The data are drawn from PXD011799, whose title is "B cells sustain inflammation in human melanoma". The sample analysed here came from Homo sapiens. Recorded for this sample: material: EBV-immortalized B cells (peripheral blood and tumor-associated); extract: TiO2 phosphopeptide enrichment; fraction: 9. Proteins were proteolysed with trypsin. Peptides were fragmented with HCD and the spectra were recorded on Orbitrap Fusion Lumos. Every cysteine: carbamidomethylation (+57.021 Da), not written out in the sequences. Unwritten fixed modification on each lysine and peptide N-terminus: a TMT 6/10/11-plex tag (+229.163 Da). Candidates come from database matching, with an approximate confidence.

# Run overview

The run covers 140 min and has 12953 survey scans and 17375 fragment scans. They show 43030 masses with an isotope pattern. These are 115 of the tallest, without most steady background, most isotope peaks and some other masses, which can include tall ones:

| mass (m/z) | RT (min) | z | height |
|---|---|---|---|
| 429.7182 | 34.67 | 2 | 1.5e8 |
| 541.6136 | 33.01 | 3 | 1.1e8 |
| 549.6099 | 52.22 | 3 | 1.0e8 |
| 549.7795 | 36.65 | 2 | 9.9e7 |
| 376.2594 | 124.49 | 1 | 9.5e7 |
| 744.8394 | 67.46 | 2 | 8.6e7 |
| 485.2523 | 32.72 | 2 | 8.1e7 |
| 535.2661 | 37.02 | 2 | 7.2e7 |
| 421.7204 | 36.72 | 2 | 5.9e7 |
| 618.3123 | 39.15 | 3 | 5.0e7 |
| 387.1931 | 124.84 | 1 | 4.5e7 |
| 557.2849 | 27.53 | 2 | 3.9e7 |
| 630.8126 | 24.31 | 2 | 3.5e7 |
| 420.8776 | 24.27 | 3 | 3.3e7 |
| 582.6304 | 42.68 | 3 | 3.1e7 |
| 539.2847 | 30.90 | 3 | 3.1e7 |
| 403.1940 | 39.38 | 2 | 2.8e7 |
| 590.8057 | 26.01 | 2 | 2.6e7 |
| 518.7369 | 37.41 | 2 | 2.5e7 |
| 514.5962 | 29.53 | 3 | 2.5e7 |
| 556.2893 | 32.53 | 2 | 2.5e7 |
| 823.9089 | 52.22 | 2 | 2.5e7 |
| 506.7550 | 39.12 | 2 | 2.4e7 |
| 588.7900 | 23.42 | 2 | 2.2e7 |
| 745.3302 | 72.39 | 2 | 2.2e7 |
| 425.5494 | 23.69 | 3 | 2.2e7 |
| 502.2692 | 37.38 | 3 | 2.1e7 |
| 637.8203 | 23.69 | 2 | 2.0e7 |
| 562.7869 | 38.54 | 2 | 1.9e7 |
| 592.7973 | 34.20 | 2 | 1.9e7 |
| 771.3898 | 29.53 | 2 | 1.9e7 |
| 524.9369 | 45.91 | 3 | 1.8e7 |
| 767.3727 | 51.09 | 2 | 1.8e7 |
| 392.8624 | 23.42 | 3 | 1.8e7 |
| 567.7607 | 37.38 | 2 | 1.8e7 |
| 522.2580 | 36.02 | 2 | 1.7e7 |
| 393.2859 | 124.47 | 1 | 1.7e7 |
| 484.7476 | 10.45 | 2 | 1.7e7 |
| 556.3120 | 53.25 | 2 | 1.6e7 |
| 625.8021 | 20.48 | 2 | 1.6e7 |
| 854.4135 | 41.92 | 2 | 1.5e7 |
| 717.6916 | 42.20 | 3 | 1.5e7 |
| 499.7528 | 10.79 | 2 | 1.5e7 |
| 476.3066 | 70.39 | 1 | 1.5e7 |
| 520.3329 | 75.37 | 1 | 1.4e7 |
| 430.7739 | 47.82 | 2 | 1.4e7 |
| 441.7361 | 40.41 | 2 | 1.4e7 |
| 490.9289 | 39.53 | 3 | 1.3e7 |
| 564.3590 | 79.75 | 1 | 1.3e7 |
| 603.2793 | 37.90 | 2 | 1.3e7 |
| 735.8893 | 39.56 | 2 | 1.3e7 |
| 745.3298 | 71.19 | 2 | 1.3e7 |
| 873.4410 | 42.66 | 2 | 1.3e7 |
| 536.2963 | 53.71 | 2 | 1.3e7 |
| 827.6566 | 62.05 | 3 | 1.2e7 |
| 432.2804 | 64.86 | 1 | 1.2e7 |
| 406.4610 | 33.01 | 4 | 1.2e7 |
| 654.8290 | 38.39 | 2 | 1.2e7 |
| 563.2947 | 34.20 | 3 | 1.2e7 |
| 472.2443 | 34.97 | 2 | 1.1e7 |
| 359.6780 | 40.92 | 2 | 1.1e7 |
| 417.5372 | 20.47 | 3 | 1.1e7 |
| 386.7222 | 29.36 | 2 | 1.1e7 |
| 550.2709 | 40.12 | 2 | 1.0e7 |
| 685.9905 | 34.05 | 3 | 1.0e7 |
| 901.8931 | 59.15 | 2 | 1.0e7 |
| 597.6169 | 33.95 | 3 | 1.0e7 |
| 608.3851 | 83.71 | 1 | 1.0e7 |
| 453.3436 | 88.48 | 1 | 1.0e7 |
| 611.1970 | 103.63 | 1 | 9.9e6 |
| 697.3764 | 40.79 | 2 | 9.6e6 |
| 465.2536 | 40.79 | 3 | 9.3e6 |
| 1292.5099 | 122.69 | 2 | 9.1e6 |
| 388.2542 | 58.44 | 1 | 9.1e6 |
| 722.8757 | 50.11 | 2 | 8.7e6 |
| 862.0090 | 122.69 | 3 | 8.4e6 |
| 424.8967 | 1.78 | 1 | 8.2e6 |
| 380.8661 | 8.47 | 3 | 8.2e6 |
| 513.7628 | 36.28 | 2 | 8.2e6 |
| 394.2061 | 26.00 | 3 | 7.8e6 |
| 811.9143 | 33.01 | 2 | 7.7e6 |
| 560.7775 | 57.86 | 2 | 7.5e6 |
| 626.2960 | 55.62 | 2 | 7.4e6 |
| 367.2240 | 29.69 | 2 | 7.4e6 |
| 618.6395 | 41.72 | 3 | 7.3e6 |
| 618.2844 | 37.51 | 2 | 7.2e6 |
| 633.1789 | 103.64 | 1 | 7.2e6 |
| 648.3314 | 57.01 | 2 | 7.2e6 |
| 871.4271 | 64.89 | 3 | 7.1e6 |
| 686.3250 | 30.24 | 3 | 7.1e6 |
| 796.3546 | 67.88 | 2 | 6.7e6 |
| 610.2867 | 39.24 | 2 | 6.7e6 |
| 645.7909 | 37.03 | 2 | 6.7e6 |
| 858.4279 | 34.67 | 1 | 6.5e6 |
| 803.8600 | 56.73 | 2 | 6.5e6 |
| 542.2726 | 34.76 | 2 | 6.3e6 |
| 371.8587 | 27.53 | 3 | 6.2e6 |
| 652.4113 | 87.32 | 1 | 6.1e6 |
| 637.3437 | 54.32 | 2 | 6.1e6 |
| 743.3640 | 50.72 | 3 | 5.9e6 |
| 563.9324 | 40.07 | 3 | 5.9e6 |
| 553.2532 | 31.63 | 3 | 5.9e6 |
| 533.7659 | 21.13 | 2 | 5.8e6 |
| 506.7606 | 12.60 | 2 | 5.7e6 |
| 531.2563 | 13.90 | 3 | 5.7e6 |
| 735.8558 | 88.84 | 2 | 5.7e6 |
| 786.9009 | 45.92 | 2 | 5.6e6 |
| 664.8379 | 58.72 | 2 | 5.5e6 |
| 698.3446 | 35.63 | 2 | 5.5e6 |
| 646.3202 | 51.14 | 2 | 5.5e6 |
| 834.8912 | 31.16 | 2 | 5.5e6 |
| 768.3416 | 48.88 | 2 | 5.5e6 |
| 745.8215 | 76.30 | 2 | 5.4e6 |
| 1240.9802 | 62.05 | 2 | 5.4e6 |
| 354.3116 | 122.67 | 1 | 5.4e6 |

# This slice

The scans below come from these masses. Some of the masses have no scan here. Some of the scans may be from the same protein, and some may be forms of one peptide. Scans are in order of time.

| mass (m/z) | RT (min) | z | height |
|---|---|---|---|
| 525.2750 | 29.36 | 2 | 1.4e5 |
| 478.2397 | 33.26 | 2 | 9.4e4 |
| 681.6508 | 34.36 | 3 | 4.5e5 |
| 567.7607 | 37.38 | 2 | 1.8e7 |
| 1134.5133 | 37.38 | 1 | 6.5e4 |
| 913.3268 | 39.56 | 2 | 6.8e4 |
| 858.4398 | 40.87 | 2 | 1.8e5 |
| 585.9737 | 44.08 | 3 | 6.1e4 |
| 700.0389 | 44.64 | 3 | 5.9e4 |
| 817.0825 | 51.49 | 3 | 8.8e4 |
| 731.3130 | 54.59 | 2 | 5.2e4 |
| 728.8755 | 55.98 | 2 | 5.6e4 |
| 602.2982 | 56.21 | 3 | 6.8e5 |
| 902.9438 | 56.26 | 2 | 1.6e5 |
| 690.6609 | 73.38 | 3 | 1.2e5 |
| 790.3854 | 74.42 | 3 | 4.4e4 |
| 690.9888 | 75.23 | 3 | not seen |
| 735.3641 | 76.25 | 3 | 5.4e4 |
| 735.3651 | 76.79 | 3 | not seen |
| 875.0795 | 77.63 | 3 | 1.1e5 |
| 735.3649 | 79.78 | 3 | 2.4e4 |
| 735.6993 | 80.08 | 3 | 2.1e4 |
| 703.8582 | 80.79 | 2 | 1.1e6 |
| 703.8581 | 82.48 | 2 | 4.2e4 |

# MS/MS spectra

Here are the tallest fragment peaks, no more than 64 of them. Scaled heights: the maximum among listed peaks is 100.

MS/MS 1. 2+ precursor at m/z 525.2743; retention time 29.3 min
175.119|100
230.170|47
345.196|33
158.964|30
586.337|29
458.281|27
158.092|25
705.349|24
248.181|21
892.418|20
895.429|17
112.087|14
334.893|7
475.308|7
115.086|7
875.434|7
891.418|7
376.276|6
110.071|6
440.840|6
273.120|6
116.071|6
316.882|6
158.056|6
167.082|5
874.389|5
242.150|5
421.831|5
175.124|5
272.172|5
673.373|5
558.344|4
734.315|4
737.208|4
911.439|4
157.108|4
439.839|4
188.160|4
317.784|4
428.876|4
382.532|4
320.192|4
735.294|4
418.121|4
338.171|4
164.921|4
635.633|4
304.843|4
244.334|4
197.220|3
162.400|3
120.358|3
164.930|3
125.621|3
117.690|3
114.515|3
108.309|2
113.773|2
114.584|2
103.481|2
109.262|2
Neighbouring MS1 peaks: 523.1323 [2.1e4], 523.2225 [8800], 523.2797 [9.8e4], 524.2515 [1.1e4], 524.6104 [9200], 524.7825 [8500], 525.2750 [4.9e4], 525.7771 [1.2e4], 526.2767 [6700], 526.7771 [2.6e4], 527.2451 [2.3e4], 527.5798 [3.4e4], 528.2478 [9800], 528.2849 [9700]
Possible sequences: {"DLQSSDR": "95%"}
From: Glucose-6-phosphate 1-dehydrogenase (G6PD, P11413)
Peaks accounted for: 112.087 (immonium R-NH3); 157.108 (y1-H2O); 158.092 (y1-NH3); 175.119 (y1); 230.170 (whole tag); 242.150 (int(LQ)); 273.120 (y2-NH3); 345.196 (b1); 458.281 (b2); 558.344 (a3); 586.337 (b3); 673.373 (b4); 705.349 (y6); 875.434 (b6)

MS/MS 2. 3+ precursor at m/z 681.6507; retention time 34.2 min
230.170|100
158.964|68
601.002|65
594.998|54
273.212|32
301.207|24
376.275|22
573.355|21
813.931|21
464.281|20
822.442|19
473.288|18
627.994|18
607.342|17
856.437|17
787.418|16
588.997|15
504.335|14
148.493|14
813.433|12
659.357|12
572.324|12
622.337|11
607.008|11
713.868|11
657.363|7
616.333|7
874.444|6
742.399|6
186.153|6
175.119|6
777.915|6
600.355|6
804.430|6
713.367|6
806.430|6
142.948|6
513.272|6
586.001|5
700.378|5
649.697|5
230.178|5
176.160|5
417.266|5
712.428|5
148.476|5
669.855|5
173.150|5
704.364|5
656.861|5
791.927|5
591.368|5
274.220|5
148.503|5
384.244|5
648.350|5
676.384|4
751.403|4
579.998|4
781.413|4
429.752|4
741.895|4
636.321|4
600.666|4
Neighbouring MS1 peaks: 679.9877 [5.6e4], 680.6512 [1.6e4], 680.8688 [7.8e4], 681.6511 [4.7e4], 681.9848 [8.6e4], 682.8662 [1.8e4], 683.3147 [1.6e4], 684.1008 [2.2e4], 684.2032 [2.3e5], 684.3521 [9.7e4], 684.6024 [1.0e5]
Possible sequences: {"AM[Oxidation]STSQS[Phospho]PTRS[Phospho]QK": "30%", "AM[Oxidation]STSQS[Phospho]PT[Phospho]RSQK": "25%", "AM[Oxidation]STS[Phospho]QSPTRS[Phospho]QK": "15%", "AM[Oxidation]STS[Phospho]QS[Phospho]PTRSQK": "10%"}
The doubt is over which residue is modified.
From: Zinc finger protein with KRAB and SCAN domains 8 (ZKSCAN8, Q15776), if the peptide is right
Fragments explained for the leading candidate: 230.170 (whole tag); 273.212 (a1); 301.207 (b1); 376.275 (y1); 384.244 (b2-CH4SO); 464.281 (y6-H3PO4++); 504.335 (y2); 513.272 (y6++); 572.324 (b4-CH4SO); 573.355 (y3-H3PO4); 636.321 (b4); 659.357 (b5-CH4SO); 787.418 (b6-CH4SO)

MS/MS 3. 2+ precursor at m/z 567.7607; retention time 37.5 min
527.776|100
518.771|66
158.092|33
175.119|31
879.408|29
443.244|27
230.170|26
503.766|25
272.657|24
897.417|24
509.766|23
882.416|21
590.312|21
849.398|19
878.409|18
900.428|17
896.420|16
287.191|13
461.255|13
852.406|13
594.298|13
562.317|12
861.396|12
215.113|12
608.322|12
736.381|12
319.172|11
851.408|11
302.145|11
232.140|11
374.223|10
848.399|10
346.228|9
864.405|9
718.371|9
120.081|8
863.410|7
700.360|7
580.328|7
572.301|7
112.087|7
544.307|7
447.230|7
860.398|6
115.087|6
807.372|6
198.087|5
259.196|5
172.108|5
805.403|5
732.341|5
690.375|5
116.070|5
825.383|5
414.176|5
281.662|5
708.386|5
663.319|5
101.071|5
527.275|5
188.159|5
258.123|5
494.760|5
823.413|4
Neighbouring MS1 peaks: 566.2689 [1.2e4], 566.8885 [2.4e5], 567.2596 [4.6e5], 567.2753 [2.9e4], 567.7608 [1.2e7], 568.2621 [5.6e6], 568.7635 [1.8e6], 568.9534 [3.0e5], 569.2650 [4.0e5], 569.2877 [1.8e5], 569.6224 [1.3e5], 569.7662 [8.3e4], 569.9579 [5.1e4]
Possible sequences: {"GSS[Phospho]FQSGR": "99%"}
From: Exocyst complex component 2 (EXOC2, Q96KP1)
Peaks accounted for: 101.071 (immonium Q); 112.087 (immonium R-NH3); 120.081 (immonium F); 158.092 (y1-NH3); 175.119 (y1); 215.113 (y2-NH3); 230.170 (whole tag); 232.140 (y2); 259.196 (a1); 287.191 (b1); 302.145 (y3-NH3); 319.172 (y3); 346.228 (a2); 374.223 (b2); 443.244 (b3-H3PO4); 447.230 (y4); 518.771 (p-H3PO4++); 590.312 (b4-H3PO4); 594.298 (y5); 663.319 (y6-H3PO4); 718.371 (b5-H3PO4); 805.403 (b6-H3PO4)

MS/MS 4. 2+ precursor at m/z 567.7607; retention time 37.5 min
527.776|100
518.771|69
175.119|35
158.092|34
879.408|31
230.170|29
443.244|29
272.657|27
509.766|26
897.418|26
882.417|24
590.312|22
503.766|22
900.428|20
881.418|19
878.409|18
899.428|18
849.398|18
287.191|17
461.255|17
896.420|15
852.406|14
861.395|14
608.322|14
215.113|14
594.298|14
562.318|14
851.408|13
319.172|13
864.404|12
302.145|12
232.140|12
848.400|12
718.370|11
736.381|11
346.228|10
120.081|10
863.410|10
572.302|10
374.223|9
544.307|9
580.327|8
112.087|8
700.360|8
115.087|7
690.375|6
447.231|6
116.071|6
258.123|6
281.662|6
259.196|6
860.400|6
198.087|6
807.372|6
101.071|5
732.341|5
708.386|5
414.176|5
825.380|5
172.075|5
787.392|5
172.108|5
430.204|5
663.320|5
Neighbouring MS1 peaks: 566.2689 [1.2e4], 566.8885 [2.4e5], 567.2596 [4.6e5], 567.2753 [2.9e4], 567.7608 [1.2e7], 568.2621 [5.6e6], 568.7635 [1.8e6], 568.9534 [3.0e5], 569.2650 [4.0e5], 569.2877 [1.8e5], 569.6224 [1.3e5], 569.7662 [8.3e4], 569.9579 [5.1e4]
Same precursor as scan 3 and at about the same time. Shared peaks include scan 3's b1, b2, y1, y2, y3, y4 and y5.
Possible sequences: {"GSS[Phospho]FQSGR": "99%"}
From: Exocyst complex component 2 (EXOC2, Q96KP1)
Peaks accounted for: 101.071 (immonium Q); 112.087 (immonium R-NH3); 120.081 (immonium F); 158.092 (y1-NH3); 175.119 (y1); 215.113 (y2-NH3); 230.170 (whole tag); 232.140 (y2); 259.196 (a1); 287.191 (b1); 302.145 (y3-NH3); 319.172 (y3); 346.228 (a2); 374.223 (b2); 430.204 (y4-NH3); 443.244 (b3-H3PO4); 447.231 (y4); 518.771 (p-H3PO4++); 590.312 (b4-H3PO4); 594.298 (y5); 663.320 (y6-H3PO4); 718.370 (b5-H3PO4)

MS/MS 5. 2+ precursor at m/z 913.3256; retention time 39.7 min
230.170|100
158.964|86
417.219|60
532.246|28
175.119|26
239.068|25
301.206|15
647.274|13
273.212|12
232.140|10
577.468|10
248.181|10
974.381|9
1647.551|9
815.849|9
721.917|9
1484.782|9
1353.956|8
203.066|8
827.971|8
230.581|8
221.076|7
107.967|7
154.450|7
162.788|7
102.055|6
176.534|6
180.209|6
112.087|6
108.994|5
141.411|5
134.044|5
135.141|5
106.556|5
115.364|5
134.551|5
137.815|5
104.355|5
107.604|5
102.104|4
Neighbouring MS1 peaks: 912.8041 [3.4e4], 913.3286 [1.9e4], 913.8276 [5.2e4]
Possible sequences: {"AGNS[Phospho]DS[Phospho]EEDDANGR": "99%"}
From: WASH complex subunit 2A (WASHC2A, Q641Q2) (or a close relative)
Peaks accounted for: 102.055 (immonium E); 112.087 (immonium R-NH3); 175.119 (y1); 230.170 (whole tag); 232.140 (y2); 273.212 (a1); 301.206 (b1); 417.219 (y4); 532.246 (y5); 647.274 (y6); 974.381 (y9-H3PO4)

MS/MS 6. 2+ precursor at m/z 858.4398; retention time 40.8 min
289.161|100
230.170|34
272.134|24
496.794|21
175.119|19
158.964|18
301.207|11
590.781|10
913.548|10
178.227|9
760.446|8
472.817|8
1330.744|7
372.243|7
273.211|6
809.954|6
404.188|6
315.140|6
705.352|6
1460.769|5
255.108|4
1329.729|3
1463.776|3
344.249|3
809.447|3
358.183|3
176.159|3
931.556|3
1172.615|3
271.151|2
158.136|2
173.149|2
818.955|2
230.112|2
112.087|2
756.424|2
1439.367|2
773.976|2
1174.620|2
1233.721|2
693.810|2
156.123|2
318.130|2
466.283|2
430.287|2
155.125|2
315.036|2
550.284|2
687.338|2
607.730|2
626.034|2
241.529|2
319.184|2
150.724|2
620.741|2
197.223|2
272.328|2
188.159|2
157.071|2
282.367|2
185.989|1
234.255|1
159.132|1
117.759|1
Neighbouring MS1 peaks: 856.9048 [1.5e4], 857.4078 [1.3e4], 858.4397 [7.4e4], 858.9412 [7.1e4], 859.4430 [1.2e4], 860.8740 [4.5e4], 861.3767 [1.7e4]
Possible sequences: {"AASKDT[Phospho]ISN[Deamidated]NR": "45%"}
From: E3 ubiquitin-protein ligase TRIP12 (TRIP12, Q14669), if the peptide is right
Peaks accounted for: 112.087 (immonium R-NH3); 175.119 (y1); 230.170 (whole tag); 271.151 (y2-H2O); 272.134 (y2-NH3); 273.211 (a1); 289.161 (y2); 301.207 (b1); 344.249 (a2); 372.243 (b2); 404.188 (y3); 466.283 (b5++); 687.338 (y6-H3PO4); 705.352 (b9-H2O++); 809.447 (p-H3PO4++); 913.548 (b5-H2O); 931.556 (b5); 1329.729 (b9-H3PO4)

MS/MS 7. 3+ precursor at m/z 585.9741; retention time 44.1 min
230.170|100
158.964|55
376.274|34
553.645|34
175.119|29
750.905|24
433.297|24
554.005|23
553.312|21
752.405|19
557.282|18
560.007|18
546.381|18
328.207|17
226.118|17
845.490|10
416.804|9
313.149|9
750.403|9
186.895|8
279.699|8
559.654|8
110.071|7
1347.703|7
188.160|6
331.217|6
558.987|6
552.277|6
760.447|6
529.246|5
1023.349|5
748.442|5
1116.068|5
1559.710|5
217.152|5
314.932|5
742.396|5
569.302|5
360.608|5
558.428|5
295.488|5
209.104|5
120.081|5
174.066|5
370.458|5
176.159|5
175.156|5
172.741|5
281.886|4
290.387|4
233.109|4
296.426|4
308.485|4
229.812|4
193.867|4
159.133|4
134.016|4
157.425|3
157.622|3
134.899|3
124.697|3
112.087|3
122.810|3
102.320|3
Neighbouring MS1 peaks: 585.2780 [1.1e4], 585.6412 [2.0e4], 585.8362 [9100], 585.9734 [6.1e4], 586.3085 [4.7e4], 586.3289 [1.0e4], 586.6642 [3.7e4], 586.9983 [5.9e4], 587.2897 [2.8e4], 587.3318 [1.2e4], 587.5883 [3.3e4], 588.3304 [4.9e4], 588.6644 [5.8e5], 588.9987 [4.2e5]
Possible sequences: {"TQES[Phospho]RPSDLGK": "50%"}
From: Phosphatidylinositol 3,4,5-trisphosphate 5-phosphatase 1 (INPP5D, Q92835), if the peptide is right
Peaks accounted for: 112.087 (immonium R-NH3); 217.152 (y2++); 230.170 (whole tag); 331.217 (b1); 376.274 (y1); 433.297 (y2); 546.381 (y3); 553.312 (p-H3PO4+++); 553.645 (p-H3PO4+++ isotope); 748.442 (y5); 845.490 (y6)

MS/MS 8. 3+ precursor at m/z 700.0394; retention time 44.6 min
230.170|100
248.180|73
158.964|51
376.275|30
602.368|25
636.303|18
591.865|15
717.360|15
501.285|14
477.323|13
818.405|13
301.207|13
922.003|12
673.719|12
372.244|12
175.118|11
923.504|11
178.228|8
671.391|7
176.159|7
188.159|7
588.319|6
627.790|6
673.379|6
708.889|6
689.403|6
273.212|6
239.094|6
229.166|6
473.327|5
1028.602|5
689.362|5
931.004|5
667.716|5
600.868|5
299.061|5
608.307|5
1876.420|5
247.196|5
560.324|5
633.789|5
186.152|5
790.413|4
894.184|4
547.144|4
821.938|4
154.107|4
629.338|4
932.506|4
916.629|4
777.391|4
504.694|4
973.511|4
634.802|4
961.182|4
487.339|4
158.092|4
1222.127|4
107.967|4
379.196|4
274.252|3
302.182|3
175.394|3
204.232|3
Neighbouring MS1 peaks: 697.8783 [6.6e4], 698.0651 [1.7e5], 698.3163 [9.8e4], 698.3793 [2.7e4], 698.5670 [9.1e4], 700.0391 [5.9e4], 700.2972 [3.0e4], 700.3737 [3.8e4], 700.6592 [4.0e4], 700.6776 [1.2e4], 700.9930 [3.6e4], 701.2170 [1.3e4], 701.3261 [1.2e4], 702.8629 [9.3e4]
Possible sequences: {"AAESETPGKS[Phospho]PEK": "90%", "AAESET[Phospho]PGKSPEK": "10%"}
The doubt is over which residue is modified.
From: Ribosomal L1 domain-containing protein 1 (RSL1D1, O76021)
Fragments explained for the leading candidate: 230.170 (whole tag); 273.212 (a1); 301.207 (b1); 372.244 (b2); 376.275 (y1); 501.285 (b3); 560.324 (a4); 588.319 (b4); 591.865 (y7-H3PO4++); 602.368 (y3); 671.391 (y4-H3PO4); 689.362 (a5); 717.360 (b5); 790.413 (y10-H2O++); 818.405 (b6)

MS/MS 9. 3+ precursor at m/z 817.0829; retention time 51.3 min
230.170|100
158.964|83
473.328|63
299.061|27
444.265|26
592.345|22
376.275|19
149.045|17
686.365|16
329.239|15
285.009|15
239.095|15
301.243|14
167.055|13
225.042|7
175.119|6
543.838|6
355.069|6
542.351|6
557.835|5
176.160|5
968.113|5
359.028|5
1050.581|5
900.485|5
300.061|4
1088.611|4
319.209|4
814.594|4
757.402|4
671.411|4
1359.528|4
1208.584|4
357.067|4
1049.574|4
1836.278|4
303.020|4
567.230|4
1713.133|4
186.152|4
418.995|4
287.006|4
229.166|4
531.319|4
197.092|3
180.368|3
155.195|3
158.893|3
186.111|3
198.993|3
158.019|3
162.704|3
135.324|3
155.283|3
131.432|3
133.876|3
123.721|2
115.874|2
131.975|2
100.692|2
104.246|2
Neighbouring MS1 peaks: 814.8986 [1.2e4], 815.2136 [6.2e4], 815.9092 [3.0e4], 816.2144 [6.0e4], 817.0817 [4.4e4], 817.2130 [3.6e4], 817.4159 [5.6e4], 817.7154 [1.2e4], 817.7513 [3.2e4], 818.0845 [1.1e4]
Possible sequences: {"VDNQAKS[Phospho]PTTTQS[Phospho]PK": "85%"}
From: E3 ubiquitin-protein ligase TRIP12 (TRIP12, Q14669)
Peaks accounted for: 230.170 (whole tag); 301.243 (a1); 329.239 (b1); 376.275 (y1); 444.265 (b2); 473.328 (y2); 542.351 (y3-H3PO4); 557.835 (b6++); 592.345 (b7-H3PO4++); 686.365 (b4); 757.402 (b5)

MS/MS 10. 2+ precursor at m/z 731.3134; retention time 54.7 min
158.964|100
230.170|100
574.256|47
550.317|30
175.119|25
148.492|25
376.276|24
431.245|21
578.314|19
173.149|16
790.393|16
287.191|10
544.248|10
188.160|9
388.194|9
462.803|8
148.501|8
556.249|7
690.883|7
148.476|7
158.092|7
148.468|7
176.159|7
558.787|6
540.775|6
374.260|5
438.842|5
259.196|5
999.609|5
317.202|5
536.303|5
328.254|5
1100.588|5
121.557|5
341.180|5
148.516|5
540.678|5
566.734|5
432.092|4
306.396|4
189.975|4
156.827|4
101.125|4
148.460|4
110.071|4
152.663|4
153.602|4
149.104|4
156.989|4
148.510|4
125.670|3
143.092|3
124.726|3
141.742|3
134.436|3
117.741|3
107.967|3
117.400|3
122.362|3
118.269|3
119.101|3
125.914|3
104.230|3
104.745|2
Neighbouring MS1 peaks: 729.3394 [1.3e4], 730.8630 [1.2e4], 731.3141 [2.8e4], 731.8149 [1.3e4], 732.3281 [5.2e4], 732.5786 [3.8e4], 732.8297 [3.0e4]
Possible sequences: {"GSGFPDGEGSS[Phospho]R": "60%", "GSGFPDGEGS[Phospho]SR": "35%"}
The doubt is over which residue is modified.
From: Leukosialin (SPN, P16150)
Fragments explained for the leading candidate: 158.092 (y1-NH3); 175.119 (y1); 230.170 (whole tag); 259.196 (a1); 287.191 (b1); 388.194 (y4-H3PO4); 431.245 (b3); 550.317 (a4); 574.256 (y6-H3PO4); 578.314 (b4); 790.393 (b6)

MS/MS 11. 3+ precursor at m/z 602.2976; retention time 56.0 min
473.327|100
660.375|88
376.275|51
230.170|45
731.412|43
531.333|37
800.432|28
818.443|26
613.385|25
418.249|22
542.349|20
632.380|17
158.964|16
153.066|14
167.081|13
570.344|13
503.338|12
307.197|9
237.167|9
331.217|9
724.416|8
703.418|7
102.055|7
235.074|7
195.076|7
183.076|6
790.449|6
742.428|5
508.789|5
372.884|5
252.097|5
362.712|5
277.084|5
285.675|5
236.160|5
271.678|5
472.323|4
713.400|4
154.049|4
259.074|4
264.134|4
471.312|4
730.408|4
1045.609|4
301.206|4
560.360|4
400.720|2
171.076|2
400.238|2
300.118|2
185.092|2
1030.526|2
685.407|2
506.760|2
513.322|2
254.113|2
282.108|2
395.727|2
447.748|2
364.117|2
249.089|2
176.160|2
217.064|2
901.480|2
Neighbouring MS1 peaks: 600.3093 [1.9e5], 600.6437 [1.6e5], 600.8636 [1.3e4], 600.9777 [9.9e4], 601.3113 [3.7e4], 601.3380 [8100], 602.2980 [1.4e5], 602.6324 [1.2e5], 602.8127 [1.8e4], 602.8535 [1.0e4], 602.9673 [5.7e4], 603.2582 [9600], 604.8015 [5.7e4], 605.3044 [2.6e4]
Possible sequences: {"TSLEASM[Oxidation]EAS[Phospho]PK": "99%"}
From: MAP7 domain-containing protein 3 (MAP7D3, Q8IWC1)
Peaks accounted for: 102.055 (immonium E); 217.064 (int(SM[Oxidation]-H2O)); 230.170 (whole tag); 235.074 (int(SM[Oxidation])); 237.167 (y2++); 249.089 (int(M[Oxidation]E-CO)); 259.074 (int(M[Oxidation]E-H2O)); 271.678 (y3-H3PO4++); 277.084 (int(M[Oxidation]E)); 307.197 (y4-H3PO4++); 331.217 (b1); 364.117 (int(SM[Oxidation]E)); 376.275 (y1); 400.238 (b2-H2O); 418.249 (b2); 473.327 (y2); 503.338 (a3); 513.322 (b3-H2O); 531.333 (b3); 542.349 (y3-H3PO4); 613.385 (y4-H3PO4); 632.380 (a4); 660.375 (b4); 703.418 (a5); 713.400 (b5-H2O); 731.412 (b5); 742.428 (y5-H3PO4); 790.449 (a6); 800.432 (b6-H2O); 818.443 (b6); 901.480 (b7-CH4SO); 1030.526 (b8-CH4SO)

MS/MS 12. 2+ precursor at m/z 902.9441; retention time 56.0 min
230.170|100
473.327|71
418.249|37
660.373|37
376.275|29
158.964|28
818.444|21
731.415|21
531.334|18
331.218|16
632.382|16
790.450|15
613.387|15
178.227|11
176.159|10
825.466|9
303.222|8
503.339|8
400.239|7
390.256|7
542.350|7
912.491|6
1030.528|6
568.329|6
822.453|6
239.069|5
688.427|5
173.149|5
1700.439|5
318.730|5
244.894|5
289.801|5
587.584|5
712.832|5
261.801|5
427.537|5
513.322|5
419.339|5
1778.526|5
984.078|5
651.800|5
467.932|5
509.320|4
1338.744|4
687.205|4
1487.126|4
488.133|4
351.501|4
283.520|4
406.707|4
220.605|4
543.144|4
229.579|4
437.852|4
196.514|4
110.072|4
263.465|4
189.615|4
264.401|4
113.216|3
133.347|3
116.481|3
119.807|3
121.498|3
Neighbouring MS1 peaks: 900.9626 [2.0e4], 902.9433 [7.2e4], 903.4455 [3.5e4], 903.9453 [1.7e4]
The same neutral mass as scan 11, in a different charge state and at about the same time. Shared peaks include that scan's b1, b2, b3, b4, b5, b6, y1 and y2.
Possible sequences: {"TSLEASM[Oxidation]EAS[Phospho]PK": "99%"}
From: MAP7 domain-containing protein 3 (MAP7D3, Q8IWC1)
Peaks accounted for: 230.170 (whole tag); 303.222 (a1); 331.218 (b1); 376.275 (y1); 390.256 (a2); 400.239 (b2-H2O); 418.249 (b2); 473.327 (y2); 503.339 (a3); 513.322 (b3-H2O); 531.334 (b3); 542.350 (y3-H3PO4); 613.387 (y4-H3PO4); 632.382 (a4); 660.373 (b4); 731.415 (b5); 790.450 (a6); 818.444 (b6); 1030.528 (b8-CH4SO)

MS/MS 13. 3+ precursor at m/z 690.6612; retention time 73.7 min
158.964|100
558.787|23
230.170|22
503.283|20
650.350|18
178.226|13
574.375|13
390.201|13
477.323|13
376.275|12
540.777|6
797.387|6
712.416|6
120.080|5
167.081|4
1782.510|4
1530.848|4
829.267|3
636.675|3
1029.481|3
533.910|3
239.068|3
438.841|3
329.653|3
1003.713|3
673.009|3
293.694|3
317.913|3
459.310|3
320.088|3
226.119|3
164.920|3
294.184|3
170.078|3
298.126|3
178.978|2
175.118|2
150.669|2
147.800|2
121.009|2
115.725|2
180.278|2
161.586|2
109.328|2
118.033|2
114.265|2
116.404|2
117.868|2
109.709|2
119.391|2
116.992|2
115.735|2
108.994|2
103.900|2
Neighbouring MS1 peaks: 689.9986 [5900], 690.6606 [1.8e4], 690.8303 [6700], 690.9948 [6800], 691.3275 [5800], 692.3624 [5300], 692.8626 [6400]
Possible sequences: {"CIFM[Oxidation]SETQSS[Phospho]PTK": "65%", "CIFM[Oxidation]SETQS[Phospho]SPTK": "15%", "CIFM[Oxidation]S[Phospho]ETQSSPTK": "5%", "CIFM[Oxidation]SET[Phospho]QSSPTK": "5%"}
The doubt is over which residue is modified.
From: E3 SUMO-protein ligase PIAS2 (PIAS2, O75928)
Fragments explained for the leading candidate: 120.080 (immonium F); 230.170 (whole tag); 376.275 (y1); 390.201 (b1); 459.310 (y2-H2O); 477.323 (y2); 503.283 (b2); 574.375 (y3); 650.350 (b3); 797.387 (b4)

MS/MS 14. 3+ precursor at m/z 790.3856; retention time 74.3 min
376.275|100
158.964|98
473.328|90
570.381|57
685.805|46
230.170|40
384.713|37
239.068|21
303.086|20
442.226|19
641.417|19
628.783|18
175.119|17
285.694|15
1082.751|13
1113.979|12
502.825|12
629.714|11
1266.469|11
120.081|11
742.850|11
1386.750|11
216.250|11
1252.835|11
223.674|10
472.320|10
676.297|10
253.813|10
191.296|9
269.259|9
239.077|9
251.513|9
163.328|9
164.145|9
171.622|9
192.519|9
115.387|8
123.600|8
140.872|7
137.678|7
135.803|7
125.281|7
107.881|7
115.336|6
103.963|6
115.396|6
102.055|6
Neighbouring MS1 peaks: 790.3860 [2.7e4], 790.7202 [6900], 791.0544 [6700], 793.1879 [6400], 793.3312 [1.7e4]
Possible sequences: {"RT[Phospho]PSDDEEDNLFAPPK": "50%", "RTPS[Phospho]DDEEDNLFAPPK": "50%"}
The doubt is over which residue is modified.
From: WASH complex subunit 2A (WASHC2A, Q641Q2) (or a close relative)
Fragments explained for the leading candidate: 102.055 (immonium E); 120.081 (immonium F); 230.170 (whole tag); 285.694 (y3++); 376.275 (y1); 384.713 (b5-H3PO4++); 442.226 (b6-H3PO4++); 473.328 (y2); 570.381 (y3); 628.783 (b9-H3PO4++); 641.417 (y4); 685.805 (b10-H3PO4++)

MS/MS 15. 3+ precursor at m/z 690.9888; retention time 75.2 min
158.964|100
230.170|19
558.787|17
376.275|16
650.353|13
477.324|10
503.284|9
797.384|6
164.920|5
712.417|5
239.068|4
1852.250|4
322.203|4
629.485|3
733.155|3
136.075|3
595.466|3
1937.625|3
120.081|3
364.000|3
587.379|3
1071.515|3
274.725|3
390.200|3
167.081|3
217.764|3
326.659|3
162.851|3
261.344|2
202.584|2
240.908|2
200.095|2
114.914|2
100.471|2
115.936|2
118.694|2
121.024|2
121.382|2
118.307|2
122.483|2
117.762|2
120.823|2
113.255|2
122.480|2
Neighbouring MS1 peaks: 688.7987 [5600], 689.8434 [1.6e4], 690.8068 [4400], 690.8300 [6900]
Possible sequences: {"CIFM[Oxidation]SETQSS[Phospho]PTK selected as M+1": "60%", "CIFM[Oxidation]SETQS[Phospho]SPTK selected as M+1": "5%"}
The doubt is over which residue is modified.
From: E3 SUMO-protein ligase PIAS2 (PIAS2, O75928), if the peptide is right
Fragments explained for the leading candidate: 120.081 (immonium F); 230.170 (whole tag); 322.203 (y4-H3PO4++); 376.275 (y1); 390.200 (b1); 477.324 (y2); 503.284 (b2); 650.353 (b3); 797.384 (b4)

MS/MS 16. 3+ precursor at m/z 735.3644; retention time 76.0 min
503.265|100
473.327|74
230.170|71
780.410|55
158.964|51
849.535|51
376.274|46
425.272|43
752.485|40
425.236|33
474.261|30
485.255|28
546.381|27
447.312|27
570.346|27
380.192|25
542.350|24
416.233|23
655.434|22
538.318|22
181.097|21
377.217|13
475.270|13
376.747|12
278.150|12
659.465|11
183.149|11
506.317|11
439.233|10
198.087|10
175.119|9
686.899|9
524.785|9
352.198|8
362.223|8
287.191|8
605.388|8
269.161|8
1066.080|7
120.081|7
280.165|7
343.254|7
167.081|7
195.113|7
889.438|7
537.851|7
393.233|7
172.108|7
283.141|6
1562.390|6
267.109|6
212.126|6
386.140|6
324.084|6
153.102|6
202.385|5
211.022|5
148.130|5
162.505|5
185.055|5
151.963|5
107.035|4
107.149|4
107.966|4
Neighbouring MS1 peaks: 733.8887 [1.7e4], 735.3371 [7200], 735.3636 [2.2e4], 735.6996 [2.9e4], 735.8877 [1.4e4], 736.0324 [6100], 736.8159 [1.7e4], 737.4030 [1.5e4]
Possible sequences: {"GESPPT[Phospho]PPGQPPIS[Phospho]PK": "98%"}
From: Phosphatidylinositol 3,4,5-trisphosphate 5-phosphatase 1 (INPP5D, Q92835)
Peaks accounted for: 195.113 (int(PP)); 230.170 (whole tag); 283.141 (int(PGQ)); 287.191 (b1); 376.274 (y1); 376.747 (y5-H3PO4++); 380.192 (int(PPGQ)); 416.233 (b2); 425.272 (y6-H3PO4++); 473.327 (y2); 474.261 (y6++); 475.270 (a3); 485.255 (b3-H2O); 503.265 (b3); 542.350 (y3-H3PO4); 655.434 (y4-H3PO4); 752.485 (y5-H3PO4); 780.410 (b6-H3PO4); 849.535 (y6-H3PO4)

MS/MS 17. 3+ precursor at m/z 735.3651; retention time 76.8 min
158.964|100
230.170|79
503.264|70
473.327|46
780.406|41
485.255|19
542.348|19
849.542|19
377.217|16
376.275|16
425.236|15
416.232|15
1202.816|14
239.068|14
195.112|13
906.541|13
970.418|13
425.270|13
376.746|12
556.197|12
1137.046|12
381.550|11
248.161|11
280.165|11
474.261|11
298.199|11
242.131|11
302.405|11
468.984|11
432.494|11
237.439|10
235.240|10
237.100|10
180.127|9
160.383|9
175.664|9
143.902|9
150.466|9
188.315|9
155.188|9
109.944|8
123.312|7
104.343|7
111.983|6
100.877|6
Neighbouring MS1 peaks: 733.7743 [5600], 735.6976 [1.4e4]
Same precursor as scan 16. Recurring here: that scan's b2, b3, y1, y2 and y6++.
Possible sequences: {"GESPPT[Phospho]PPGQPPIS[Phospho]PK": "98%"}
From: Phosphatidylinositol 3,4,5-trisphosphate 5-phosphatase 1 (INPP5D, Q92835)
Peaks accounted for: 180.127 (y1-NH3++); 230.170 (whole tag); 376.275 (y1); 376.746 (y5-H3PO4++); 416.232 (b2); 425.270 (y6-H3PO4++); 473.327 (y2); 474.261 (y6++); 485.255 (b3-H2O); 503.264 (b3); 542.348 (y3-H3PO4); 780.406 (b6-H3PO4); 849.542 (y6-H3PO4)

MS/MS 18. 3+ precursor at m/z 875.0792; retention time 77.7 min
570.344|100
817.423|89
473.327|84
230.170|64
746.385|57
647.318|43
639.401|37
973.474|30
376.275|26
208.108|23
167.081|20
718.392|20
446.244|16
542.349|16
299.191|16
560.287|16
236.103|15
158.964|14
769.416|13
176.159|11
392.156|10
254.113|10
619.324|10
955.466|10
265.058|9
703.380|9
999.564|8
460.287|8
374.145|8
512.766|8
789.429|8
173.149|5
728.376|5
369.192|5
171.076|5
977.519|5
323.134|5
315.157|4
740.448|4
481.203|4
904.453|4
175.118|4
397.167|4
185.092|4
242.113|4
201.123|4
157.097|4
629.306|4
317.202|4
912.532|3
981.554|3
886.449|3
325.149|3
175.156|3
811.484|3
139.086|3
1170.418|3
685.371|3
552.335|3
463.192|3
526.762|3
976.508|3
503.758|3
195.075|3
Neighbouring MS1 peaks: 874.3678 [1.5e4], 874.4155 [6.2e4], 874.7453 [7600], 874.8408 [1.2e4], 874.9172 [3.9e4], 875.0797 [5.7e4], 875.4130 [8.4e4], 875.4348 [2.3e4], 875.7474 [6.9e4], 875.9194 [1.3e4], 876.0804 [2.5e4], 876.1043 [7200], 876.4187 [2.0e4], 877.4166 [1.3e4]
Possible sequences: {"TDNSVASSPS[Phospho]SAISTATPS[Phospho]PK": "35%", "TDNSVASSPSS[Phospho]AISTATPS[Phospho]PK": "35%", "TDNSVASS[Phospho]PSSAISTATPS[Phospho]PK": "25%"}
The doubt is over which residue is modified.
From: Lysine-specific demethylase 6A (KDM6A, O15550)
Fragments explained for the leading candidate: 157.097 (int(SP-CO)); 167.081 (int(SP-H2O)); 185.092 (int(SP)); 201.123 (int(IS)); 230.170 (whole tag); 265.058 (int(PS[Phospho])); 369.192 (y4++); 376.275 (y1); 446.244 (b2); 473.327 (y2); 542.349 (y3-H3PO4); 560.287 (b3); 619.324 (a4); 629.306 (b4-H2O); 639.401 (y4-H3PO4); 647.318 (b4); 718.392 (a5); 728.376 (b5-H2O); 740.448 (y5-H3PO4); 746.385 (b5); 789.429 (a6); 811.484 (y6-H3PO4); 817.423 (b6); 886.449 (b7-H2O); 904.453 (b7); 912.532 (y7-H3PO4); 973.474 (b8-H2O); 999.564 (y8-H3PO4)

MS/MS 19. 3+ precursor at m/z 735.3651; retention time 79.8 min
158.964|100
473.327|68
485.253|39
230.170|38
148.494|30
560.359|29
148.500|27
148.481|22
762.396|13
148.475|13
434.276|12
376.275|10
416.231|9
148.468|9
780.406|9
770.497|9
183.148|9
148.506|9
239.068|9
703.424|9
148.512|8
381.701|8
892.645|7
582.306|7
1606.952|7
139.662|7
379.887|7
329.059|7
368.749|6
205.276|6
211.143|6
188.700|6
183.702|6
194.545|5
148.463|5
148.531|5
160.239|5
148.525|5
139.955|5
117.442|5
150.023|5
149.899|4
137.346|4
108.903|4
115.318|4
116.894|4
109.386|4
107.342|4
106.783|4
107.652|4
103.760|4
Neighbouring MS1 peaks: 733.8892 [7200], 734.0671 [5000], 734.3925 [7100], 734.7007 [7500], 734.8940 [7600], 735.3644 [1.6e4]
The same precursor as scan 17, but 3 min later. A modification may sit on another residue here, which would move the fragments between the two sites. Shared peaks include that scan's b2, y1 and y2.
Possible sequences: {"GES[Phospho]PPT[Phospho]PPGQPPISPK": "99%"}
From: Phosphatidylinositol 3,4,5-trisphosphate 5-phosphatase 1 (INPP5D, Q92835)
Peaks accounted for: 230.170 (whole tag); 376.275 (y1); 416.231 (b2); 434.276 (y6++); 473.327 (y2); 485.253 (b3-H3PO4); 560.359 (y3); 582.306 (b4-H3PO4); 770.497 (y5)

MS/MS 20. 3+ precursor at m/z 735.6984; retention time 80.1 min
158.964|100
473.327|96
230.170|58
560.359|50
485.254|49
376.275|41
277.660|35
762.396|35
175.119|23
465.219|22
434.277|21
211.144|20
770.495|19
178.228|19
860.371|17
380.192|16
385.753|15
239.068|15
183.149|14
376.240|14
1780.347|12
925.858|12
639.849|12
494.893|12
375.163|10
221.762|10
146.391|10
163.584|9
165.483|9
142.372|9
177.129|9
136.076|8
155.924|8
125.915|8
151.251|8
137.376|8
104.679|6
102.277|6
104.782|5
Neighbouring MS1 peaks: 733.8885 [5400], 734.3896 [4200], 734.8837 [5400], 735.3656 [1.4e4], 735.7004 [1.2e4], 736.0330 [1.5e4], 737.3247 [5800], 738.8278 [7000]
Possible sequences: {"GES[Phospho]PPT[Phospho]PPGQPPISPK selected as M+1": "85%"}
From: Phosphatidylinositol 3,4,5-trisphosphate 5-phosphatase 1 (INPP5D, Q92835)
Peaks accounted for: 230.170 (whole tag); 376.275 (y1); 380.192 (int(PPGQ)); 385.753 (y5++); 434.277 (y6++); 473.327 (y2); 485.254 (b3-H3PO4); 560.359 (y3); 770.495 (y5); 860.371 (b6-H3PO4)

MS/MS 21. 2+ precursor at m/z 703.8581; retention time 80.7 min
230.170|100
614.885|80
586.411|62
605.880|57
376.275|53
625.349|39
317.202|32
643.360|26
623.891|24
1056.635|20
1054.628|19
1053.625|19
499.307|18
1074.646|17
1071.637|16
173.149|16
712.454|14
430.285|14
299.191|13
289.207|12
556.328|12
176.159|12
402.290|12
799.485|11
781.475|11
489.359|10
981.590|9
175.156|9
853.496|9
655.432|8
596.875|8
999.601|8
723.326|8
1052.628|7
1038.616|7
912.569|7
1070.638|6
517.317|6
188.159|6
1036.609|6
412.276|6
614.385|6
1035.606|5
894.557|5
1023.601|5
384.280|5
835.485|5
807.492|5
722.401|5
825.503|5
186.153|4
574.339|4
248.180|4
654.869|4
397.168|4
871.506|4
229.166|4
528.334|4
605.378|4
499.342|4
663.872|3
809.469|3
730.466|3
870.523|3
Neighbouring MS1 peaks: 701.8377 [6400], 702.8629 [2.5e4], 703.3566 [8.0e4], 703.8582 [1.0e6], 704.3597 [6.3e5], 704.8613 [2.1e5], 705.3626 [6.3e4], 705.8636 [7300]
Possible sequences: {"S[Phospho]LSGS[Phospho]PLK": "90%", "SLS[Phospho]GS[Phospho]PLK": "10%"}
The doubt is over which residue is modified.
From: Tyrosine-protein kinase BAZ1B (BAZ1B, Q9UIG0)
Fragments explained for the leading candidate: 230.170 (whole tag); 376.275 (y1); 397.168 (b1); 412.276 (b2-H3PO4); 489.359 (y2); 499.307 (b3-H3PO4); 556.328 (b4-H3PO4); 586.411 (y3); 654.869 (p-H3PO4++); 655.432 (y4-H3PO4); 712.454 (y5-H3PO4); 723.326 (b5-H3PO4); 799.485 (y6-H3PO4); 912.569 (y7-H3PO4)

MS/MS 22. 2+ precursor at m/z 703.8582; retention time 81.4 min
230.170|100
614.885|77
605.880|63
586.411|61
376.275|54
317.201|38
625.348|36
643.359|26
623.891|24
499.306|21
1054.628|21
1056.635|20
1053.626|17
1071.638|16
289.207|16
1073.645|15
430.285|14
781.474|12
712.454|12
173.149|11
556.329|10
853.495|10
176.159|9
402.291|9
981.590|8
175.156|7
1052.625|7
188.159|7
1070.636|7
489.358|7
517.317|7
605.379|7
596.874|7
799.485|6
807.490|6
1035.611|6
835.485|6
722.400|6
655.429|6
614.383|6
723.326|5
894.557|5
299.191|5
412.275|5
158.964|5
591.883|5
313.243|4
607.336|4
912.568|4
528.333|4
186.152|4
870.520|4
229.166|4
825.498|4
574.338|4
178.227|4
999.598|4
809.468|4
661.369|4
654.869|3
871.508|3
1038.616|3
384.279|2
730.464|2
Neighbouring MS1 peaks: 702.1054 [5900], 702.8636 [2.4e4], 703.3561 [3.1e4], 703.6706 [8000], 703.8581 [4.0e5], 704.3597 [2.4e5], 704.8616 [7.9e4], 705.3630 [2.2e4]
The same precursor as scan 21. A modification may sit on another residue here, which would move the fragments between the two sites. The peaks in common include that scan's y1, y2 and y3.
Possible sequences: {"SLS[Phospho]GS[Phospho]PLK": "80%", "S[Phospho]LSGS[Phospho]PLK": "15%"}
The doubt is over which residue is modified.
From: Tyrosine-protein kinase BAZ1B (BAZ1B, Q9UIG0)
Fragments explained for the leading candidate: 230.170 (whole tag); 289.207 (a1); 317.201 (b1); 376.275 (y1); 402.291 (a2); 412.275 (b2-H2O); 430.285 (b2); 489.358 (y2); 499.306 (b3-H3PO4); 556.329 (b4-H3PO4); 586.411 (y3); 654.869 (p-H3PO4++); 655.429 (y4-H3PO4); 712.454 (y5-H3PO4); 723.326 (b5-H3PO4)

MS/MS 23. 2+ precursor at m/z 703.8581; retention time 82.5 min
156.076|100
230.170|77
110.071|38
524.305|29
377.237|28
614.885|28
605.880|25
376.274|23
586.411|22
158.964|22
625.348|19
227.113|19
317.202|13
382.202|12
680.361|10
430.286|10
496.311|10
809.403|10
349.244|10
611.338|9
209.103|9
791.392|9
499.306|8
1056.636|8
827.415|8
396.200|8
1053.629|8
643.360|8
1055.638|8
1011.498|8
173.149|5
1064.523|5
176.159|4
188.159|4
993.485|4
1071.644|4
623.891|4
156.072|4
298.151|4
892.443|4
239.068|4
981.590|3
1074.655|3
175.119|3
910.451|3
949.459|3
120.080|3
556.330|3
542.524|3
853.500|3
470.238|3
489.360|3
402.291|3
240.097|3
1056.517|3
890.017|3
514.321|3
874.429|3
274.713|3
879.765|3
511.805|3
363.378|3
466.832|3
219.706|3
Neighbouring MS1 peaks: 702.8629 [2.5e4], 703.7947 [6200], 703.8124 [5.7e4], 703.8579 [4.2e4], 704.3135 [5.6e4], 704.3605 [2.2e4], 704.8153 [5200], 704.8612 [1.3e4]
The same precursor as scan 21, but 2 min later. A modification may sit on another residue here, which would move the fragments between the two sites. The peaks in common include scan 21's y1, y2 and y3.
Possible sequences: {"SLS[Phospho]GS[Phospho]PLK": "90%"}
From: Tyrosine-protein kinase BAZ1B (BAZ1B, Q9UIG0)
Peaks accounted for: 230.170 (whole tag); 317.202 (b1); 376.274 (y1); 402.291 (a2); 430.286 (b2); 489.360 (y2); 499.306 (b3-H3PO4); 556.330 (b4-H3PO4); 586.411 (y3)

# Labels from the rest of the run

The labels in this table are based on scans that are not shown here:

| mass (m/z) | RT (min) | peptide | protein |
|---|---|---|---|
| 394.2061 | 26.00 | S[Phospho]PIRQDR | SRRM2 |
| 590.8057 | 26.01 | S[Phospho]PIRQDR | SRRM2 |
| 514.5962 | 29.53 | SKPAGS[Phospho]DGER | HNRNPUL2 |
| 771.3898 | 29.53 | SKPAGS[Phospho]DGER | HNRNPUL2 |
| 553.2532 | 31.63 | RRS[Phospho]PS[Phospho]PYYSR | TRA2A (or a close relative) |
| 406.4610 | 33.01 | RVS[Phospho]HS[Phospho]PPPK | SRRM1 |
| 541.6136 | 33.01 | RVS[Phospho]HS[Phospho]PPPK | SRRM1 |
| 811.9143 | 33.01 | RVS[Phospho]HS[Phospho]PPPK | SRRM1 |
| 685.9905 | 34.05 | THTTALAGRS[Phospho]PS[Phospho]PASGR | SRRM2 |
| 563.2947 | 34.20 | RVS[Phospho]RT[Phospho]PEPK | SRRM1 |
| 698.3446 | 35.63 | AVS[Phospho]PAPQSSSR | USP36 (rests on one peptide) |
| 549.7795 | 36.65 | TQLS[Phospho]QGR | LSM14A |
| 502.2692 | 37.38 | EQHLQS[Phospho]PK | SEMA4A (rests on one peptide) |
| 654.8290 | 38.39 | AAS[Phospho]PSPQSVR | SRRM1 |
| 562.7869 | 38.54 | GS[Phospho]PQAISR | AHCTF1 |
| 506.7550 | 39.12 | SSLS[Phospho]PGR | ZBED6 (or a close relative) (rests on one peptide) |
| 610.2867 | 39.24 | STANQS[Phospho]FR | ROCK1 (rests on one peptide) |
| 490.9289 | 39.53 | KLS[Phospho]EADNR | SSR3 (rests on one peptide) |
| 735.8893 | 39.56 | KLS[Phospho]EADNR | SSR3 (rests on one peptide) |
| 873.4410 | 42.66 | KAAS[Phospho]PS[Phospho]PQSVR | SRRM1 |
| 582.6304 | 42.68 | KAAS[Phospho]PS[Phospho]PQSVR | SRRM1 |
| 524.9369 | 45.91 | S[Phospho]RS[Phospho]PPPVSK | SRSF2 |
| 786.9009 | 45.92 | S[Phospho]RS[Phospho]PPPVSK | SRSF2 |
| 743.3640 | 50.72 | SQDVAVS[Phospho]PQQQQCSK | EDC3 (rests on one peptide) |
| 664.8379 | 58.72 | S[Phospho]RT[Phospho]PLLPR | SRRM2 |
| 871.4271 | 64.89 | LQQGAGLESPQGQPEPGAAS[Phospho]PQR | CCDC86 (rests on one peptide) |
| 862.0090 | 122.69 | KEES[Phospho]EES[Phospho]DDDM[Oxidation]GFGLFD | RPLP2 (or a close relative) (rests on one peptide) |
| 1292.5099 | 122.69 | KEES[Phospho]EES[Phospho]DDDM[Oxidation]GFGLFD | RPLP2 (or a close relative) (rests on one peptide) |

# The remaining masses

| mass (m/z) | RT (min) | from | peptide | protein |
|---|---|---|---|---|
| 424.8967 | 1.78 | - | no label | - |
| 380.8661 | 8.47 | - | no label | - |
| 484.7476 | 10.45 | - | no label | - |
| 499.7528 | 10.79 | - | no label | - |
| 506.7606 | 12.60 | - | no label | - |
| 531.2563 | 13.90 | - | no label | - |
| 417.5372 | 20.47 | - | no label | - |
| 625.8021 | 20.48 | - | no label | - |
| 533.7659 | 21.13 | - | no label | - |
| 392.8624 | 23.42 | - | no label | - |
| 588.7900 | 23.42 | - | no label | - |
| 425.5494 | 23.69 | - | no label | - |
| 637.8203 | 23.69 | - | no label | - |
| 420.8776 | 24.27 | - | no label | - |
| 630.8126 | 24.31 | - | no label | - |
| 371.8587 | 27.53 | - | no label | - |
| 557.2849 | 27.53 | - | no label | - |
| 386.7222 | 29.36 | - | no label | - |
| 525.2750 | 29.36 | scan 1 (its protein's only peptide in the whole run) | DLQSSDR | G6PD (rests on one peptide) |
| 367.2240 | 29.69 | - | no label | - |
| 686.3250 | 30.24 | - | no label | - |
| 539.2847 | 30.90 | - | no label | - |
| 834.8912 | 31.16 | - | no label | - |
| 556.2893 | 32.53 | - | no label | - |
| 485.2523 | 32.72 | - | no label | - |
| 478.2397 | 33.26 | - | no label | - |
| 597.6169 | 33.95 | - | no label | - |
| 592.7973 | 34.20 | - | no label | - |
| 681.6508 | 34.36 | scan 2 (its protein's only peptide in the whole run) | AM[Oxidation]STSQS[Phospho]PTRS[Phospho]QK (only a guess) | ZKSCAN8, if the peptide is right (rests on one peptide) |
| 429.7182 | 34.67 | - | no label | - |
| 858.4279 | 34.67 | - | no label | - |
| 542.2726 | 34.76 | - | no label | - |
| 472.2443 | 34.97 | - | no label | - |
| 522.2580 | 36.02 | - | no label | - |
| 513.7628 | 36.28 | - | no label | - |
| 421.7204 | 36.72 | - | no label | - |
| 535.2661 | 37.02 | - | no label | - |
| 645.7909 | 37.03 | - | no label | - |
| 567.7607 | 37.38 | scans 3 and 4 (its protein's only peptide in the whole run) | GSS[Phospho]FQSGR | EXOC2 (rests on one peptide) |
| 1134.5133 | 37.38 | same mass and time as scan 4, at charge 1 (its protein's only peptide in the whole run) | GSS[Phospho]FQSGR | EXOC2 (rests on one peptide) |
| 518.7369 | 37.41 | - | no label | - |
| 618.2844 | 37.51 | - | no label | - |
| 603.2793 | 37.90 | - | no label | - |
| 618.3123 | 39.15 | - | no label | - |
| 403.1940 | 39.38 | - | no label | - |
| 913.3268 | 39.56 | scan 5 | AGNS[Phospho]DS[Phospho]EEDDANGR | WASHC2A (or a close relative) |
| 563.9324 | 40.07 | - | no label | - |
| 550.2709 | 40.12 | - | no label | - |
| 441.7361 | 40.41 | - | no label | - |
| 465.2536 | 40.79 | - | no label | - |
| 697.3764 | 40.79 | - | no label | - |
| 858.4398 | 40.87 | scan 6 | AASKDT[Phospho]ISN[Deamidated]NR (only a guess) | TRIP12, if the peptide is right |
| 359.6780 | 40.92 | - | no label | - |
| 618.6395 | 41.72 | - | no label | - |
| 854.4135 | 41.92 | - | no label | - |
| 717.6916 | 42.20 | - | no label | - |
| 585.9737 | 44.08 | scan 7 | TQES[Phospho]RPSDLGK (uncertain) | INPP5D, if the peptide is right |
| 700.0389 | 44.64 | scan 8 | AAESETPGKS[Phospho]PEK (site uncertain) | RSL1D1 |
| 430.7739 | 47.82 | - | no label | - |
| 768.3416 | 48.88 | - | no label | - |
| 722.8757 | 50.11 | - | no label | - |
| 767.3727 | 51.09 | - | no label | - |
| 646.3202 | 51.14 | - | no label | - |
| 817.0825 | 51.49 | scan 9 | VDNQAKS[Phospho]PTTTQS[Phospho]PK | TRIP12 |
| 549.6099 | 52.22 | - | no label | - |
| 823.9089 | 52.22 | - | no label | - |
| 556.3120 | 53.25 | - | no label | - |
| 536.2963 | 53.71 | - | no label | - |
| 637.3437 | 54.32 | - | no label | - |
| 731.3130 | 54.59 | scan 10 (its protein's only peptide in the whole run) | GSGFPDGEGSS[Phospho]R (site uncertain) | SPN (rests on one peptide) |
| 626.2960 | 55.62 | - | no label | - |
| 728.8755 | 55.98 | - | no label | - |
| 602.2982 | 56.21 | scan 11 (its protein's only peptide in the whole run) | TSLEASM[Oxidation]EAS[Phospho]PK | MAP7D3 (rests on one peptide) |
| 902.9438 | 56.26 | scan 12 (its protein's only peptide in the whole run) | TSLEASM[Oxidation]EAS[Phospho]PK | MAP7D3 (rests on one peptide) |
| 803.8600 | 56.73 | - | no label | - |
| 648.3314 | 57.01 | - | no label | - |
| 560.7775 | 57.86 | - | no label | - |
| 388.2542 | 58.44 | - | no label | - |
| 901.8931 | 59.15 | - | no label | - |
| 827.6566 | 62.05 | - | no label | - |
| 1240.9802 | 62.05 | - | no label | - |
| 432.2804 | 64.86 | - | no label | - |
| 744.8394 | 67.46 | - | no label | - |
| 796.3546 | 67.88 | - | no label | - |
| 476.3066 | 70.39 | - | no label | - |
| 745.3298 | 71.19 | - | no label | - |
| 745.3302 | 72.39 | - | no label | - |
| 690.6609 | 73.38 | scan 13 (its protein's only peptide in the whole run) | CIFM[Oxidation]SETQSS[Phospho]PTK (site uncertain) | PIAS2 (rests on one peptide) |
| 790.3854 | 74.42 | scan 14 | RT[Phospho]PSDDEEDNLFAPPK (site uncertain) | WASHC2A (or a close relative) |
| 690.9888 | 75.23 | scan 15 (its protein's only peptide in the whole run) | CIFM[Oxidation]SETQSS[Phospho]PTK selected as M+1 (uncertain) | PIAS2, if the peptide is right (rests on one peptide) |
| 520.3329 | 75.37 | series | likely a PEG-type polymer or detergent, one of a series 44.026 Da apart in neutral mass | - |
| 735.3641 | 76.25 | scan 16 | GESPPT[Phospho]PPGQPPIS[Phospho]PK | INPP5D |
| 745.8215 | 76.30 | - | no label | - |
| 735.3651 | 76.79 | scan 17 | GESPPT[Phospho]PPGQPPIS[Phospho]PK | INPP5D |
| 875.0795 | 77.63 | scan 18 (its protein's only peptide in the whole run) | TDNSVASSPS[Phospho]SAISTATPS[Phospho]PK (site uncertain) | KDM6A (rests on one peptide) |
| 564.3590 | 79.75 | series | likely a PEG-type polymer or detergent, one of a series 44.026 Da apart in neutral mass | - |
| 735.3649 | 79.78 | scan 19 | GES[Phospho]PPT[Phospho]PPGQPPISPK | INPP5D |
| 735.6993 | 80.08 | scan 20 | GES[Phospho]PPT[Phospho]PPGQPPISPK selected as M+1 | INPP5D |
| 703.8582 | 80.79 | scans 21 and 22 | S[Phospho]LSGS[Phospho]PLK (site uncertain) | BAZ1B |
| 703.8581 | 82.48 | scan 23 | SLS[Phospho]GS[Phospho]PLK | BAZ1B |
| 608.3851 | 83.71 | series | likely a PEG-type polymer or detergent, one of a series 44.026 Da apart in neutral mass | - |
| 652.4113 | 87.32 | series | likely a PEG-type polymer or detergent, one of a series 44.026 Da apart in neutral mass | - |
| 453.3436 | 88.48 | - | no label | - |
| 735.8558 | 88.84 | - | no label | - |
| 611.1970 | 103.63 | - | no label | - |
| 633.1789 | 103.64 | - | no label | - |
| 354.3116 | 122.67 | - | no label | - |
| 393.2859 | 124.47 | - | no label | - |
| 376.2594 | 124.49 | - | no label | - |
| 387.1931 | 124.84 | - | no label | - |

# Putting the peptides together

- Scans 5 and 14: 2 peptides of WASH complex subunit 2A (WASHC2A, Q641Q2). These scans cover residues 155-168 and 330-345 of its 1341 residues. Each could also come from a close relative.